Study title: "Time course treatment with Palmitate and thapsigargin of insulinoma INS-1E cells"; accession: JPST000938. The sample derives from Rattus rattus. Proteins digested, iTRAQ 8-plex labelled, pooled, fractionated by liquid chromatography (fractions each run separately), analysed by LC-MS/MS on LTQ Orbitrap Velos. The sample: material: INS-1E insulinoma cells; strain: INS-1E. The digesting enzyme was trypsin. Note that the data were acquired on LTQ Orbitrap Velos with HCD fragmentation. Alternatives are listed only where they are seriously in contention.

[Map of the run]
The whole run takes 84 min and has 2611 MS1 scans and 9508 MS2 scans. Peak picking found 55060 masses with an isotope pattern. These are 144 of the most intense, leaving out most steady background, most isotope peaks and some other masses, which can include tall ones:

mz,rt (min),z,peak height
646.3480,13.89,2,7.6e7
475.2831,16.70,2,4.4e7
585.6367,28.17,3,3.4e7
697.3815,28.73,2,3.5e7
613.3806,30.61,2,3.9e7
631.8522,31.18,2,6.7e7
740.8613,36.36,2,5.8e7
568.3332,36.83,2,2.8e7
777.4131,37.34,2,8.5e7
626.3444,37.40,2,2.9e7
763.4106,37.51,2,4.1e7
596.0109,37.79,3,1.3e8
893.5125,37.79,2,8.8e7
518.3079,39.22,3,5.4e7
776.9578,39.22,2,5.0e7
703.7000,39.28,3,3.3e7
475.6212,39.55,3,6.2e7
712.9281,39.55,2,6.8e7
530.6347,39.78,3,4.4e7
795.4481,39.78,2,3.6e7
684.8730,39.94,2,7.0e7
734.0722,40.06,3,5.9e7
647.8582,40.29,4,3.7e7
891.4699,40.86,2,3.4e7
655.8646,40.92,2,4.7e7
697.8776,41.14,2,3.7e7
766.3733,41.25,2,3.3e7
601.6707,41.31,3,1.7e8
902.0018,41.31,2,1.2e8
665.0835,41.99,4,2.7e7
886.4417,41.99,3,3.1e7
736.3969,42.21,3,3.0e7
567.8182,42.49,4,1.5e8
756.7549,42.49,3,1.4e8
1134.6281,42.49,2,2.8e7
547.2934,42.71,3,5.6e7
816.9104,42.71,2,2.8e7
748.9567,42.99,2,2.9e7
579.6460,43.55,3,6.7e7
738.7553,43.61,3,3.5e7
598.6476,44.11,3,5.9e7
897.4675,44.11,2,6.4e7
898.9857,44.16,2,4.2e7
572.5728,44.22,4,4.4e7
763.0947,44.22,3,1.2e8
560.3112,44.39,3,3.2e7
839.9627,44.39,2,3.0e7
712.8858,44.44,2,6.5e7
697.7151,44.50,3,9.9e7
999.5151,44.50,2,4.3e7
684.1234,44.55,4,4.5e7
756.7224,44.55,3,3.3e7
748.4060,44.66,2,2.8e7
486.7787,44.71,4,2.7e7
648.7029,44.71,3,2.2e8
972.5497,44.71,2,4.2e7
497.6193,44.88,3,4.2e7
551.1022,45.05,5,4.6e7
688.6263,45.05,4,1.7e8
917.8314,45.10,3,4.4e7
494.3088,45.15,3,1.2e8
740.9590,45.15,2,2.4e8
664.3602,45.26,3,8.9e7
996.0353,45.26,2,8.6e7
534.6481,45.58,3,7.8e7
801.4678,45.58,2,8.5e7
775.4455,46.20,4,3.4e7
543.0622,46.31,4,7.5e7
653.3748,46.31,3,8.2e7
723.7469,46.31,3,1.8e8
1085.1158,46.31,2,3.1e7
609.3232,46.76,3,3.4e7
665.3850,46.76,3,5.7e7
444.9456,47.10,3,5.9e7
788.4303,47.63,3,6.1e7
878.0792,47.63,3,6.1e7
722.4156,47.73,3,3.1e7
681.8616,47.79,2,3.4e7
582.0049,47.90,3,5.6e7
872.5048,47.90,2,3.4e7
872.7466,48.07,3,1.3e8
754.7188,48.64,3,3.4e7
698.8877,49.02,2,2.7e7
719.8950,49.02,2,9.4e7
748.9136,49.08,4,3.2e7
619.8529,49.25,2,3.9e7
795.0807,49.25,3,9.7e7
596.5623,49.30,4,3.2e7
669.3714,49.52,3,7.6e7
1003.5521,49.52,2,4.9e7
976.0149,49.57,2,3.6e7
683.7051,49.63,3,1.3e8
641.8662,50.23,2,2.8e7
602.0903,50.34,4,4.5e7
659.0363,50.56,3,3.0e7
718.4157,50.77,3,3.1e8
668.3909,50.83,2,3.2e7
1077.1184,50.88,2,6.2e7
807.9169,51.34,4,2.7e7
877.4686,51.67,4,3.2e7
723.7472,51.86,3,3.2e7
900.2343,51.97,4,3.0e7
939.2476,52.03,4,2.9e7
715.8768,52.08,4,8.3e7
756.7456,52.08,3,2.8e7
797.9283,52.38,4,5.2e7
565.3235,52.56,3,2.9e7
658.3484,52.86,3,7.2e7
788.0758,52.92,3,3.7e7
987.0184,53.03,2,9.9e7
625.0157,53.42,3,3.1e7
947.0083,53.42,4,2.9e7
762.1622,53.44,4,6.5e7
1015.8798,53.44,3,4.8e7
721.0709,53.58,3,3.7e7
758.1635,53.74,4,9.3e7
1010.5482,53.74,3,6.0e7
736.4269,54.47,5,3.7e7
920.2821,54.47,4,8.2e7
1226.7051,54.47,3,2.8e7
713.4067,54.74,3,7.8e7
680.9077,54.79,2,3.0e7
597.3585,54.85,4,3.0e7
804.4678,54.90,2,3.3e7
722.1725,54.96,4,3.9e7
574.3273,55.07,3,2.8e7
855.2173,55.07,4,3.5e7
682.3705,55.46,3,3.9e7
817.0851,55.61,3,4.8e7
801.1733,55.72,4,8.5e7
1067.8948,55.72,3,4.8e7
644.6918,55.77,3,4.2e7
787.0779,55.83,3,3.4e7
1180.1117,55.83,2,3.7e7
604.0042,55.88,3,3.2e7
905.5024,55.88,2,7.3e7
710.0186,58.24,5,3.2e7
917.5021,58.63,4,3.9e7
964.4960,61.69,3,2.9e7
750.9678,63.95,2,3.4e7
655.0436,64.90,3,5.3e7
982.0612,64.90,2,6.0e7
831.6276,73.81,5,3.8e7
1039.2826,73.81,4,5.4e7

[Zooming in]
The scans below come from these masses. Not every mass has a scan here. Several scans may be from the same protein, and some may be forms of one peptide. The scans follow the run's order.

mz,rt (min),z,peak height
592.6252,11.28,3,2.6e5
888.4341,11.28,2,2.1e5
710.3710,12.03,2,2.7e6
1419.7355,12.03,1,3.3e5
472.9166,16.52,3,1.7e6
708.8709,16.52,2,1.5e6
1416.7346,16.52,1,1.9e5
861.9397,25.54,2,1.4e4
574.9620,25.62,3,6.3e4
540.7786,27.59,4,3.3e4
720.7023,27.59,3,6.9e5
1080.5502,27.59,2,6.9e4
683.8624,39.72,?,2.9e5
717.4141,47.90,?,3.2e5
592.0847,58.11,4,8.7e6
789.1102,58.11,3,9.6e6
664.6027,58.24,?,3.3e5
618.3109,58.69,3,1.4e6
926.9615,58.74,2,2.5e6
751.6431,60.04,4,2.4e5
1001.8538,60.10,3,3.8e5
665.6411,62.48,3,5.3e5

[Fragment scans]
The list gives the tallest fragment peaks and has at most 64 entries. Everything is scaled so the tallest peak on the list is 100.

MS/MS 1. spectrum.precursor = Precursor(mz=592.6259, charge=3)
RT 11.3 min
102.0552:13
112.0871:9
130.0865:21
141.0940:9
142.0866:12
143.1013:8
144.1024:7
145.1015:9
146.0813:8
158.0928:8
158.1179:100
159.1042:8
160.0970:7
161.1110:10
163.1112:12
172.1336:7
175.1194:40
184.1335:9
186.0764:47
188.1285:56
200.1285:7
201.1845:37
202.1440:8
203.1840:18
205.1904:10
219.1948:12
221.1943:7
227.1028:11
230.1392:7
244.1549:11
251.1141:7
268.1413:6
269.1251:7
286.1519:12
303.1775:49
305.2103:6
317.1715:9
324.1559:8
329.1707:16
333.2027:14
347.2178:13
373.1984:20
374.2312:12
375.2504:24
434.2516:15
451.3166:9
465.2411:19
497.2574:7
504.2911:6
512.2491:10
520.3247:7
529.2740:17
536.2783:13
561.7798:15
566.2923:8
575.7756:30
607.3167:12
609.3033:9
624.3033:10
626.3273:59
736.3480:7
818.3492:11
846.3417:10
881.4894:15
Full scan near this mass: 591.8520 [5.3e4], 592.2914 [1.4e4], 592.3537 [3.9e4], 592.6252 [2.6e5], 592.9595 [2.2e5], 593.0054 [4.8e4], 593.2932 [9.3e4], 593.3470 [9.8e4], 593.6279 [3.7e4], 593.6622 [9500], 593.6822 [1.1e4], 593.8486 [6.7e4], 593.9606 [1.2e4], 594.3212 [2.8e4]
Matches:
* [iTRAQ8plex]-C[Carbamidomethyl]AAEREEPPEQR 99%
Source protein: PITH domain-containing protein 1 (Pithd1, A0A8I6AJ04, Rattus norvegicus)
Identified fragments: 626.3273 is y5, 303.1775 is y2, 175.1194 is y1, 575.7756 is b7 2+, 465.2411 is b1, 529.2740 is y4, 102.0552 is imm. E, 536.2783 is b2, 286.1519 is y2-NH3, 607.3167 is b3, 624.3033 is b8 2+, 512.2491 is y4-NH3, 609.3033 is y5-NH3, 112.0871 is imm. R-NH3, 324.1559 is internal-EPP, 158.0928 is y1-NH3, 736.3480 is b4, 305.2103 is whole tag

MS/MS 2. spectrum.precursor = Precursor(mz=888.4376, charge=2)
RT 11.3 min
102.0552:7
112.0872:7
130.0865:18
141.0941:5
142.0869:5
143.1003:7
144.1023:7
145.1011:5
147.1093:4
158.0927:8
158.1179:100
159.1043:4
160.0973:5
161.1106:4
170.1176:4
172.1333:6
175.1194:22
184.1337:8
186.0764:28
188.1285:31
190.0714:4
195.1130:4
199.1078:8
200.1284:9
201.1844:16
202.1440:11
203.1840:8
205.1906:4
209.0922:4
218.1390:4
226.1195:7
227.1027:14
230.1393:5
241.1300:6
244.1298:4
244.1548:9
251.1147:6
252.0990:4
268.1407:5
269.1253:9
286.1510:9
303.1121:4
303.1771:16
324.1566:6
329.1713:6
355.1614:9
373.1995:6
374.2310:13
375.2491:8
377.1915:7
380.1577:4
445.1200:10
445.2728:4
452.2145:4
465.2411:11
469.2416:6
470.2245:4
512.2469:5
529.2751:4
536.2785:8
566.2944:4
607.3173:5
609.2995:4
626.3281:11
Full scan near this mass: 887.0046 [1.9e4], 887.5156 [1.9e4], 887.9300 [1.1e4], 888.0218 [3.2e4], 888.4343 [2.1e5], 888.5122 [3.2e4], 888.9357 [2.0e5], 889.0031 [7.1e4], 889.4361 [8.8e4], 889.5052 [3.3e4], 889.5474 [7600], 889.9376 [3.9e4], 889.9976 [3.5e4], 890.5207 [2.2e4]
Same neutral mass as scan 1, in a different charge state and at about the same time. Shared peaks include scan 1's b1, b2, b3, y1, y2, y4 and y5.
Matches:
* [iTRAQ8plex]-C[Carbamidomethyl]AAEREEPPEQR 99%
Source protein: PITH domain-containing protein 1 (Pithd1, A0A8I6AJ04, Rattus norvegicus)
Identified fragments: 175.1194 is y1, 303.1771 is y2, 465.2411 is b1, 626.3281 is y5, 286.1510 is y2-NH3, 158.0927 is y1-NH3, 536.2785 is b2, 112.0872 is imm. R-NH3, 102.0552 is imm. E, 607.3173 is b3, 512.2469 is y4-NH3, 529.2751 is y4, 609.2995 is y5-NH3

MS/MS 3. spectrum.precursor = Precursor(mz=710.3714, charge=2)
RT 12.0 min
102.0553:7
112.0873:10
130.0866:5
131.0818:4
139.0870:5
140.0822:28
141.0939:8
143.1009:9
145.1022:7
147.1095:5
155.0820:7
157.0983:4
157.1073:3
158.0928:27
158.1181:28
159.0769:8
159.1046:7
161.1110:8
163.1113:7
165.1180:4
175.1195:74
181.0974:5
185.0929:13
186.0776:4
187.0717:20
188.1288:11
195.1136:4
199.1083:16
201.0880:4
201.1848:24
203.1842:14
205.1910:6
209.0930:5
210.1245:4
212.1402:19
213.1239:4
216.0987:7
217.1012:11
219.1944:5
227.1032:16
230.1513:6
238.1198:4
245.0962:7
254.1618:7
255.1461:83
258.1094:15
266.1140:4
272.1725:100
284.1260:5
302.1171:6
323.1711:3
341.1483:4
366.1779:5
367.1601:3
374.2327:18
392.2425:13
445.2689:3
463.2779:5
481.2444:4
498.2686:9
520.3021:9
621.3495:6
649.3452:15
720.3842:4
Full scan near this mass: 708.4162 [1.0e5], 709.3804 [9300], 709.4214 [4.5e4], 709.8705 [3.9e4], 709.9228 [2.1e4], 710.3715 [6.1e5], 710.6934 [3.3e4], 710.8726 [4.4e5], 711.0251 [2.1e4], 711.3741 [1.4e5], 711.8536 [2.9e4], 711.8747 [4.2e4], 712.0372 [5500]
Matches:
* [iTRAQ8plex]-SAGEATTPEPR 99%
Source protein: Wolframin (Wfs1, Q9JLT5, Rattus norvegicus)
Identified fragments: 272.1725 is y2, 255.1461 is y2-NH3, 175.1195 is y1, 158.0928 is y1-NH3, 187.0717 is internal-GE, 199.1083 is internal-TP, 227.1032 is internal-PE, 649.3452 is b4, 258.1094 is internal-AGE, 392.2425 is b1, 112.0873 is imm. R-NH3, 498.2686 is y4, 520.3021 is b3, 159.0769 is internal-GE-CO, 254.1618 is y2-H2O, 102.0553 is imm. E, 621.3495 is a4, 463.2779 is b2, 181.0974 is internal-TP-H2O, 209.0930 is internal-PE-H2O, 201.0880 is internal-EA, 481.2444 is y4-NH3, 720.3842 is b5, 157.1073 is y1-H2O, 445.2689 is b2-H2O

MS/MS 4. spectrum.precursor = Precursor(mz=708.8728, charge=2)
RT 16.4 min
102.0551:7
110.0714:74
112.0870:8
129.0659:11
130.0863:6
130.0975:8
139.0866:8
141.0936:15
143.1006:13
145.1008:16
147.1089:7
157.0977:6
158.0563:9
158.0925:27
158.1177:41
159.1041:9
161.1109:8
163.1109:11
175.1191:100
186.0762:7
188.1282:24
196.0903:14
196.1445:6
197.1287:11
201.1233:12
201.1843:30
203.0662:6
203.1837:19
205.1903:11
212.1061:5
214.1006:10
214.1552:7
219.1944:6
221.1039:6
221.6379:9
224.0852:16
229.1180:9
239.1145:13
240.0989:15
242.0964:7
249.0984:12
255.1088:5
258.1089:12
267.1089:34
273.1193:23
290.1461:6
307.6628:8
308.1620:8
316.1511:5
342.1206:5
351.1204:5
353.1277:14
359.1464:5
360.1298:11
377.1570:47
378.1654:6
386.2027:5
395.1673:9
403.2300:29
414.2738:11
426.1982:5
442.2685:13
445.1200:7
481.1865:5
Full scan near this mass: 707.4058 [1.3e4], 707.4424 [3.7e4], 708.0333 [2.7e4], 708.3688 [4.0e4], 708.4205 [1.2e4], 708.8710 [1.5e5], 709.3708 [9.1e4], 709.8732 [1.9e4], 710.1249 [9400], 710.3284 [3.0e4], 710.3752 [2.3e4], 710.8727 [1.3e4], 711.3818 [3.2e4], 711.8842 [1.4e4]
Matches:
* [iTRAQ8plex]-HEQISDLDR 98%
Source protein: Tripeptidyl-peptidase 2 (Tpp2, Q64560, Rattus norvegicus)
Identified fragments: 175.1191 is y1, 110.0714 is imm. H, 403.2300 is y3, 158.0925 is y1-NH3, 273.1193 is y2-NH3, 442.2685 is b1, 414.2738 is a1, 112.0870 is imm. R-NH3, 102.0551 is imm. E, 290.1461 is y2, 386.2027 is y3-NH3, 316.1511 is internal-ISD

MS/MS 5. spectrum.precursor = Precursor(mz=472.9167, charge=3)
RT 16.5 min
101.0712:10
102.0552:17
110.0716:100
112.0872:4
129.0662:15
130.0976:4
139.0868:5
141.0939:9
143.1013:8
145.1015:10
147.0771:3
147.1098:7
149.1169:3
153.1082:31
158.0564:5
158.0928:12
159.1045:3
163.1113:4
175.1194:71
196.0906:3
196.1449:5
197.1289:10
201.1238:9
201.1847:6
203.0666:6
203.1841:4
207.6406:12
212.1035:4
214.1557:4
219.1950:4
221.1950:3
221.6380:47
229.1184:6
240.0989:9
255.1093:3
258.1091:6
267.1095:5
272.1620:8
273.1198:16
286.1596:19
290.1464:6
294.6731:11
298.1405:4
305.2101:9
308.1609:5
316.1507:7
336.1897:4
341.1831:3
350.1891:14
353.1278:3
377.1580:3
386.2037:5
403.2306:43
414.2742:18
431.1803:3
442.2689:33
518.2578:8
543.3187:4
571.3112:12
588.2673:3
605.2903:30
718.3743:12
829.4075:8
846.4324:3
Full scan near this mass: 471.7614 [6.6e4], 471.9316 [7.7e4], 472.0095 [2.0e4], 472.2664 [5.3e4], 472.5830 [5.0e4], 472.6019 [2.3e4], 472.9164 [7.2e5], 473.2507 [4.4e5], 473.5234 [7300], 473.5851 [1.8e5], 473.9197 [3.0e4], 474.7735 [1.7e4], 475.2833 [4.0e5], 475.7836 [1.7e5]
The same neutral mass as scan 4, at another charge and at about the same time. Recurring here: that scan's b1, y1, y2 and y3.
Matches:
* [iTRAQ8plex]-HEQISDLDR 99%
Source protein: Tripeptidyl-peptidase 2 (Tpp2, Q64560, Rattus norvegicus)
Identified fragments: 110.0716 is imm. H, 175.1194 is y1, 221.6380 is b1 2+, 403.2306 is y3, 442.2689 is b1, 605.2903 is y5, 286.1596 is b2 2+, 414.2742 is a1, 102.0552 is imm. E, 273.1198 is y2-NH3, 350.1891 is b3 2+, 718.3743 is y6, 571.3112 is b2, 158.0928 is y1-NH3, 101.0712 is imm. Q, 240.0989 is internal-EQ-H2O, 201.1238 is internal-IS, 305.2101 is whole tag, 518.2578 is y4, 829.4075 is y7-NH3, 316.1507 is internal-ISD, 203.0666 is internal-SD, 290.1464 is y2, 258.1091 is internal-EQ, 229.1184 is internal-DL, 386.2037 is y3-NH3, 112.0872 is imm. R-NH3, 298.1405 is internal-ISD-H2O, 543.3187 is a2, 588.2673 is y5-NH3, 846.4324 is y7, 341.1831 is b3-H2O 2+, 431.1803 is internal-SDLD

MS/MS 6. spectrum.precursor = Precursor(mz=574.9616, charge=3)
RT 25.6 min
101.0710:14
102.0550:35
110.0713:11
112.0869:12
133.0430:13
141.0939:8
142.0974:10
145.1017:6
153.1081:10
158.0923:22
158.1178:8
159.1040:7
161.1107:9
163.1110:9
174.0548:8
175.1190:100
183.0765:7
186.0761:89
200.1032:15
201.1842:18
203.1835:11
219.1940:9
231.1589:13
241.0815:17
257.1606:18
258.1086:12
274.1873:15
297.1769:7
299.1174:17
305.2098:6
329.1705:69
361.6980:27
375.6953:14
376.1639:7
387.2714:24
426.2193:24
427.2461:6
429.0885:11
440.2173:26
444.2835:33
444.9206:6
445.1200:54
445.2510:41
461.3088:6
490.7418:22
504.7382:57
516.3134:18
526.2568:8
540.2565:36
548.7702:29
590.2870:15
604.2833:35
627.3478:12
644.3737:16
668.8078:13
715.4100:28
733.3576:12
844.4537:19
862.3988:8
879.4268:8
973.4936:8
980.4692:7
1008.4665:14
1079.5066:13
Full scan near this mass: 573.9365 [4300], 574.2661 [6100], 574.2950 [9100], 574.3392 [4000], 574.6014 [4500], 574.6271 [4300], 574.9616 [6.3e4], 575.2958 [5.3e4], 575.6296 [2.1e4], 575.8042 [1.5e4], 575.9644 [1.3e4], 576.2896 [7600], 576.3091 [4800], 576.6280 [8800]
Matches:
* [iTRAQ8plex]-RC[Carbamidomethyl]EEEAQEIVR 99%
Source protein: Lin-9 DREAM MuvB core complex component (Lin9, M0R885, Rattus norvegicus)
Identified fragments: 175.1190 is y1, 504.7382 is b5 2+, 540.2565 is b6 2+, 102.0550 is imm. E, 604.2833 is b7 2+, 715.4100 is y6, 440.2173 is b4 2+, 387.2714 is y3, 158.0923 is y1-NH3, 844.4537 is y7, 257.1606 is y2-NH3, 516.3134 is y4, 644.3737 is y5, 200.1032 is internal-AQ, 274.1873 is y2, 375.6953 is b3 2+, 101.0710 is imm. Q, 1008.4665 is b5, 668.8078 is b8 2+, 231.1589 is b1 2+, 1079.5066 is b6, 133.0430 is imm. C(cam), 258.1086 is internal-QE, 112.0869 is imm. R-NH3, 733.3576 is b3-NH3, 627.3478 is y5-NH3, 862.3988 is b4-NH3, 973.4936 is y8, 879.4268 is b4, 980.4692 is a5, 305.2098 is whole tag, 461.3088 is b1

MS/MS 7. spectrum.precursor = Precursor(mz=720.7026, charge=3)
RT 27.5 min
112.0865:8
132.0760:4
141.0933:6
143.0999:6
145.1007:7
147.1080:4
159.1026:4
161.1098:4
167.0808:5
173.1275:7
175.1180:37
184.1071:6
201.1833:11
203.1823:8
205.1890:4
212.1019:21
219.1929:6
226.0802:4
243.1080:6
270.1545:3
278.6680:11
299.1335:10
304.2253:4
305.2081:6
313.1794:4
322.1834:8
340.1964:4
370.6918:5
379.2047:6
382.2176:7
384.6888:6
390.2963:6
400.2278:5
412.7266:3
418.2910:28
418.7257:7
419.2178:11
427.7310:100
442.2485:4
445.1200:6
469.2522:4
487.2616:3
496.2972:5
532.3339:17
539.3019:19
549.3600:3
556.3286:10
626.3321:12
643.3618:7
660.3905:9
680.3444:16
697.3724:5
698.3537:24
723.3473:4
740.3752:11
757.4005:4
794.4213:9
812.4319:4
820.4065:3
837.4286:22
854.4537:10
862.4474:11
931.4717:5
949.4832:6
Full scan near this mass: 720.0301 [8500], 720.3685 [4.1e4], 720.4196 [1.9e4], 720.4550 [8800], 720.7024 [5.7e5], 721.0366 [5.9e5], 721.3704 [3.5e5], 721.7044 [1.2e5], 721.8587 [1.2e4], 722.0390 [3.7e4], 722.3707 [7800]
Matches:
* [iTRAQ8plex]-LNQSDSIEDPNSPAGRR 99%
Source protein: Protein Hook homolog 3 (Hook3, A0A8I5ZWS4, Rattus norvegicus)
Identified fragments: 427.7310 is y8 2+, 175.1180 is y1, 418.2910 is b1, 837.4286 is y8-NH3, 212.1019 is internal-PN, 539.3019 is y5-NH3, 532.3339 is b2, 626.3321 is y6-NH3, 740.3752 is y7-NH3, 862.4474 is b5, 278.6680 is y5 2+, 419.2178 is y8-NH3 2+, 556.3286 is y5, 299.1335 is internal-PNS, 854.4537 is y8, 660.3905 is b3, 322.1834 is y6 2+, 112.0865 is imm. R-NH3, 382.2176 is internal-PAGR, 643.3618 is y6, 418.7257 is y8-H2O 2+, 305.2081 is whole tag, 949.4832 is b6, 184.1071 is internal-PN-CO, 390.2963 is a1, 379.2047 is y7 2+, 243.1080 is internal-NQ, 931.4717 is b6-H2O, 370.6918 is y7-NH3 2+, 757.4005 is y7, 442.2485 is y4-NH3, 313.1794 is y6-H2O 2+, 270.1545 is y5-NH3 2+

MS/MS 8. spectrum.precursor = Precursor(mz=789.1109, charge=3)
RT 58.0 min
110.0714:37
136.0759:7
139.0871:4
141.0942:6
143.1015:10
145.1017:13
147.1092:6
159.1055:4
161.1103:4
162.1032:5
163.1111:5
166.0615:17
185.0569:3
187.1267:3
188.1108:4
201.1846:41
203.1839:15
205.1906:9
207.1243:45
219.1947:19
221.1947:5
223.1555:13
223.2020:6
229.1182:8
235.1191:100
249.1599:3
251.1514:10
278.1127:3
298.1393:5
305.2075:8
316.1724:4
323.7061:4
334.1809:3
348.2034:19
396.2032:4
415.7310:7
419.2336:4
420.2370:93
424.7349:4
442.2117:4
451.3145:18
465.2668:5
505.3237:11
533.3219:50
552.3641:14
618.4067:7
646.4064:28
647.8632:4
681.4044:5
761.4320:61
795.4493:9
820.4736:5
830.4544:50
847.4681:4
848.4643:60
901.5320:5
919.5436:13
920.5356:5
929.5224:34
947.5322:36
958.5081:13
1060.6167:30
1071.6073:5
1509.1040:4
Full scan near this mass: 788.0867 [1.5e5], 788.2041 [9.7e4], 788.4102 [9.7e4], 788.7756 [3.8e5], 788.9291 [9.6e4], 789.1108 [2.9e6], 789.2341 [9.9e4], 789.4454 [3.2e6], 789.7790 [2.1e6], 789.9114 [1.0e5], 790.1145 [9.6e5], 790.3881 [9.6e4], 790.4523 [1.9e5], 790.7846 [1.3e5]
Matches:
* [iTRAQ8plex]-DLLDSVLPHLYNETK[iTRAQ8plex] 99%
Source protein: Cullin-associated NEDD8-dissociated protein 1 (Cand1, P97536, Rattus norvegicus)
Identified fragments: 235.1191 is internal-PH, 420.2370 is b1, 761.4320 is b4, 848.4643 is b5, 533.3219 is b2, 830.4544 is b5-H2O, 207.1243 is internal-PH-CO, 110.0714 is imm. H, 947.5322 is b6, 929.5224 is b6-H2O, 1060.6167 is b7, 646.4064 is b3, 348.2034 is internal-LPH, 451.3145 is y1, 552.3641 is y2, 223.1555 is internal-HL-CO, 958.5081 is y5, 919.5436 is a6, 505.3237 is a2, 251.1514 is internal-HL, 795.4493 is y4, 229.1182 is internal-LD, 305.2075 is whole tag, 136.0759 is imm. Y, 618.4067 is a3, 681.4044 is y3, 820.4736 is a5, 920.5356 is a6 13C, 647.8632 is b9 2+, 278.1127 is internal-YN

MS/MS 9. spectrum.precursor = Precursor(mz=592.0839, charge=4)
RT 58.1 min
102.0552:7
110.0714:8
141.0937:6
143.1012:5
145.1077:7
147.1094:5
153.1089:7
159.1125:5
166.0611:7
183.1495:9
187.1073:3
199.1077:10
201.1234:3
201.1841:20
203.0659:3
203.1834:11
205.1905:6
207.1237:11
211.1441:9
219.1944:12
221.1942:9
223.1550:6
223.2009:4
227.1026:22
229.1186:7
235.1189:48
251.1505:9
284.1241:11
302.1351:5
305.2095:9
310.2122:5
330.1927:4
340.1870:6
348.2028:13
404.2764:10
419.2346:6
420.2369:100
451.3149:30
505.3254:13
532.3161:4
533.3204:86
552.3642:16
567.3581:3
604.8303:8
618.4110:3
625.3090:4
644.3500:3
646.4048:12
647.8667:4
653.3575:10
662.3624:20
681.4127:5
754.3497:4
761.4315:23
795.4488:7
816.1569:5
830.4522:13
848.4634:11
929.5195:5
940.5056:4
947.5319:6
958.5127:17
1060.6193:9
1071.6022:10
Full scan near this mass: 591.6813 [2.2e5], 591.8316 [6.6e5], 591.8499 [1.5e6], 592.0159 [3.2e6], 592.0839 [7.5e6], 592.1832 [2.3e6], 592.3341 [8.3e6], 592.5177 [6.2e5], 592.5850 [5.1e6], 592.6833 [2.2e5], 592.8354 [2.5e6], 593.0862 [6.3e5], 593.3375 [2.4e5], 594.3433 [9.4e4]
The same neutral mass as scan 8, in a different charge state and at about the same time. Recurring here: that scan's b6, b7, b9 2+, y1, y2, y3, y4 and y5.
Matches:
* [iTRAQ8plex]-DLLDSVLPHLYNETK[iTRAQ8plex] 99%
Source protein: Cullin-associated NEDD8-dissociated protein 1 (Cand1, P97536, Rattus norvegicus)
Identified fragments: 420.2369 is b1, 533.3204 is b2, 235.1189 is internal-PH, 451.3149 is y1, 761.4315 is b4, 958.5127 is y5, 552.3642 is y2, 505.3254 is a2, 830.4522 is b5-H2O, 348.2028 is internal-LPH, 646.4048 is b3, 284.1241 is internal-DSV-H2O, 848.4634 is b5, 207.1237 is internal-PH-CO, 653.3575 is y8 2+, 1071.6022 is y6, 211.1441 is internal-LP, 305.2095 is whole tag, 251.1505 is internal-HL, 183.1495 is internal-LP-CO, 1060.6193 is b7, 110.0714 is imm. H, 604.8303 is y7 2+, 229.1186 is internal-LD, 795.4488 is y4, 102.0552 is imm. E, 947.5319 is b6, 223.1550 is internal-HL-CO, 302.1351 is internal-DSV, 681.4127 is y3, 159.1125 is internal-SV-CO, 310.2122 is internal-VLP, 929.5195 is b6-H2O, 940.5056 is y5-H2O, 625.3090 is internal-PHLYN, 754.3497 is internal-PHLYNE, 647.8667 is b9 2+, 201.1234 is internal-LD-CO, 644.3500 is y8-H2O 2+, 203.0659 is internal-DS, 618.4110 is a3, 187.1073 is internal-SV

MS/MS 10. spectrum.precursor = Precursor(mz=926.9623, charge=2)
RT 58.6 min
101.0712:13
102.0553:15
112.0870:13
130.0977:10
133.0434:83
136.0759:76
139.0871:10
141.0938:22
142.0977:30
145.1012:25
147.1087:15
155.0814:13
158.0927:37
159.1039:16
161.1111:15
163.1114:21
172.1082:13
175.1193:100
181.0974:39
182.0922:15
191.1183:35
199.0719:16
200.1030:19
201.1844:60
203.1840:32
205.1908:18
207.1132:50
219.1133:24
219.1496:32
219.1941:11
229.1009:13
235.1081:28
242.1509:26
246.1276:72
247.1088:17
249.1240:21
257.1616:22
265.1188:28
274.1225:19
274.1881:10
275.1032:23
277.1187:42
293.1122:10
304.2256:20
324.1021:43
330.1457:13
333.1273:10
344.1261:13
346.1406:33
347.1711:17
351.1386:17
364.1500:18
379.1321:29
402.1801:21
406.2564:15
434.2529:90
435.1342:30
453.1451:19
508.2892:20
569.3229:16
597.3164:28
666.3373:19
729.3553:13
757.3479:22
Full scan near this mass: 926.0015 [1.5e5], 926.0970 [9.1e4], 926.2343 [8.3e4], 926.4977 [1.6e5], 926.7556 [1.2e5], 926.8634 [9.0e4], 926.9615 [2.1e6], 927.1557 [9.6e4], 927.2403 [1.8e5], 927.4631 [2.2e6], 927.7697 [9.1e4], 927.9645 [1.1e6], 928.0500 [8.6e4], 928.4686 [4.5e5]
Matches:
* [iTRAQ8plex]-EYC[Carbamidomethyl]IQAFESFVR 99%
Source protein: Cullin-associated NEDD8-dissociated protein 1 (Cand1, P97536, Rattus norvegicus)
Identified fragments: 175.1193 is y1, 434.2529 is b1, 133.0434 is imm. C(cam), 136.0759 is imm. Y, 158.0927 is y1-NH3, 346.1406 is internal-FES-H2O, 597.3164 is b2, 257.1616 is y2-NH3, 757.3479 is b3, 402.1801 is internal-C[Carbamidomethyl]IQ, 508.2892 is y4, 364.1500 is internal-FES, 347.1711 is internal-QAF, 569.3229 is a2, 102.0553 is imm. E, 406.2564 is a1, 729.3553 is a3, 112.0870 is imm. R-NH3, 101.0712 is imm. Q, 274.1881 is y2

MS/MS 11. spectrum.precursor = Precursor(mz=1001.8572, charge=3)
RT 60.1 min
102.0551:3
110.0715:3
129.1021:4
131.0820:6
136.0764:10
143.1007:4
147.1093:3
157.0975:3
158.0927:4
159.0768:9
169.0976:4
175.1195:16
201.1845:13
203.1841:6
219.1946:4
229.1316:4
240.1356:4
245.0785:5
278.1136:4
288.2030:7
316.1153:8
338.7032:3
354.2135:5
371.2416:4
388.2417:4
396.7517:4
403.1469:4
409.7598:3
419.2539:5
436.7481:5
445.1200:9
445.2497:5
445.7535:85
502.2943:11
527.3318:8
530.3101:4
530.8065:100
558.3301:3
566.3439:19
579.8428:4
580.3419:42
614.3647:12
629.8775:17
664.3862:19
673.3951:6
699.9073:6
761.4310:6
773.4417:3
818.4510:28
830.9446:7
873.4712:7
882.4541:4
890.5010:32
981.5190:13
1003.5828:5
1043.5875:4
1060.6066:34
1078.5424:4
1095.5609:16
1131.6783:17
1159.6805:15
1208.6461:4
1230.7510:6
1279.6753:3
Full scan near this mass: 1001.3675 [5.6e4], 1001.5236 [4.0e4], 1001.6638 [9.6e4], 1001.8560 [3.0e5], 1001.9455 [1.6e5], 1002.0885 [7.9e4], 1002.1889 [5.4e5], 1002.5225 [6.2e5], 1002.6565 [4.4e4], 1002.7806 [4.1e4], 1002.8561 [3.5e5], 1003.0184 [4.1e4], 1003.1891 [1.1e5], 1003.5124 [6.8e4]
Matches:
* [iTRAQ8plex]-NRTVDIGVVSAEDALNYGFSGVM[Oxidation]LR 99%
Source protein: NADH dehydrogenase [ubiquinone] iron-sulfur protein 2, mitochondrial (Ndufs2, Q641Y2, Rattus norvegicus)
Identified fragments: 530.8065 is b7 2+, 445.7535 is b5 2+, 580.3419 is b8 2+, 1060.6066 is b7, 890.5010 is b5, 818.4510 is y8-CH4SO, 664.3862 is b10-H2O 2+, 1131.6783 is a8, 629.8775 is b9 2+, 175.1195 is y1, 1095.5609 is y10-CH4SO, 1159.6805 is b8, 981.5190 is y9-CH4SO, 614.3647 is y6-CH4SO, 502.2943 is b6 2+, 136.0764 is imm. Y, 159.0768 is internal-SA, 527.3318 is y5-CH4SO, 316.1153 is internal-AED, 873.4712 is b5-NH3, 830.9446 is b13 2+, 288.2030 is y2, 673.3951 is b10 2+, 761.4310 is y7-CH4SO, 699.9073 is b11-H2O 2+, 131.0820 is internal-SA-CO, 419.2539 is b1, 245.0785 is internal-ED, 436.7481 is b5-H2O 2+, 1003.5828 is b6, 158.0927 is y1-NH3, 371.2416 is y3-CH4SO, 388.2417 is b4 2+, 403.1469 is internal-SAED, 1208.6461 is y11-CH4SO, 882.4541 is y8, 129.1021 is internal-GV-CO, 1043.5875 is b7-NH3, 278.1136 is internal-NY, 558.3301 is b2-NH3, 102.0551 is imm. E, 773.4417 is b12 2+, 338.7032 is b3 2+, 157.0975 is internal-GV, 1279.6753 is y12-CH4SO

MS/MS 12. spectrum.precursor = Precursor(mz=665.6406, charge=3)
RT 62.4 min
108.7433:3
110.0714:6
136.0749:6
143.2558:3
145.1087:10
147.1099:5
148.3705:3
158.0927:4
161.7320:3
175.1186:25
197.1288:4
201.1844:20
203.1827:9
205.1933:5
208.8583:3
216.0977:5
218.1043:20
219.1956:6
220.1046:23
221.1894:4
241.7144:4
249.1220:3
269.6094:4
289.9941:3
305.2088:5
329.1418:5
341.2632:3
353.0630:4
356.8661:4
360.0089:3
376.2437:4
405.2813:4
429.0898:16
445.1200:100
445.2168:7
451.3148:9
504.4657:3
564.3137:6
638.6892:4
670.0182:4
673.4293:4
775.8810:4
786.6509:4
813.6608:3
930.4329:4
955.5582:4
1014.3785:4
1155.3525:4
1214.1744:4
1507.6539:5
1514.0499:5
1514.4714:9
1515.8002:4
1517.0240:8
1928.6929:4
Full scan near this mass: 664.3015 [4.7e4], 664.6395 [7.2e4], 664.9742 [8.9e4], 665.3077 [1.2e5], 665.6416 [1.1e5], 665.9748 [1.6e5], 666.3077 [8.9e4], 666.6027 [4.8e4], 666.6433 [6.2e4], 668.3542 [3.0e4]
Matches: unknown

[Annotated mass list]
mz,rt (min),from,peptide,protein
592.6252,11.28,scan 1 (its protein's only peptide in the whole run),[iTRAQ8plex]-C[Carbamidomethyl]AAEREEPPEQR,Pithd1 (rests on one peptide)
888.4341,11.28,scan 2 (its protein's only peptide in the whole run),[iTRAQ8plex]-C[Carbamidomethyl]AAEREEPPEQR,Pithd1 (rests on one peptide)
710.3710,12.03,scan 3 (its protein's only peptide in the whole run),[iTRAQ8plex]-SAGEATTPEPR,Wfs1 (rests on one peptide)
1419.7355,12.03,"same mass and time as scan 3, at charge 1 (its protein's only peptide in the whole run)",[iTRAQ8plex]-SAGEATTPEPR,Wfs1 (rests on one peptide)
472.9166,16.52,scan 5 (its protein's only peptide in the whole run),[iTRAQ8plex]-HEQISDLDR,Tpp2 (rests on one peptide)
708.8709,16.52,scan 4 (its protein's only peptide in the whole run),[iTRAQ8plex]-HEQISDLDR,Tpp2 (rests on one peptide)
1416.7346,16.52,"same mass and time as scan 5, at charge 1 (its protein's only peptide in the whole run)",[iTRAQ8plex]-HEQISDLDR,Tpp2 (rests on one peptide)
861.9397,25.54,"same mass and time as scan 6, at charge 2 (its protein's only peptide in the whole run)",[iTRAQ8plex]-RC[Carbamidomethyl]EEEAQEIVR,Lin9 (rests on one peptide)
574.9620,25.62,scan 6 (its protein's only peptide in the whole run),[iTRAQ8plex]-RC[Carbamidomethyl]EEEAQEIVR,Lin9 (rests on one peptide)
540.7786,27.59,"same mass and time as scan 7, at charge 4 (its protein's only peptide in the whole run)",[iTRAQ8plex]-LNQSDSIEDPNSPAGRR,Hook3 (rests on one peptide)
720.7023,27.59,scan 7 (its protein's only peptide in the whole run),[iTRAQ8plex]-LNQSDSIEDPNSPAGRR,Hook3 (rests on one peptide)
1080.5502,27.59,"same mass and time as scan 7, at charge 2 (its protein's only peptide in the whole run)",[iTRAQ8plex]-LNQSDSIEDPNSPAGRR,Hook3 (rests on one peptide)
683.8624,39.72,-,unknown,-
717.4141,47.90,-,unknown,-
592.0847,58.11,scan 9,[iTRAQ8plex]-DLLDSVLPHLYNETK[iTRAQ8plex],Cand1
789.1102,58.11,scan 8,[iTRAQ8plex]-DLLDSVLPHLYNETK[iTRAQ8plex],Cand1
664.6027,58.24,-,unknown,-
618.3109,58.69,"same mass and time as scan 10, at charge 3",[iTRAQ8plex]-EYC[Carbamidomethyl]IQAFESFVR,Cand1
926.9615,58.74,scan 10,[iTRAQ8plex]-EYC[Carbamidomethyl]IQAFESFVR,Cand1
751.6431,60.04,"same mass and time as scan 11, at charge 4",[iTRAQ8plex]-NRTVDIGVVSAEDALNYGFSGVM[Oxidation]LR,Ndufs2
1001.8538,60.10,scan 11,[iTRAQ8plex]-NRTVDIGVVSAEDALNYGFSGVM[Oxidation]LR,Ndufs2
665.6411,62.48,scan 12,unknown,-

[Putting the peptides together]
- Scans 8, 9 and 10: 2 peptides of Cullin-associated NEDD8-dissociated protein 1 (Cand1, P97536, Rattus norvegicus). These scans cover residues 273-284 and 1043-1057 of its 1230 residues.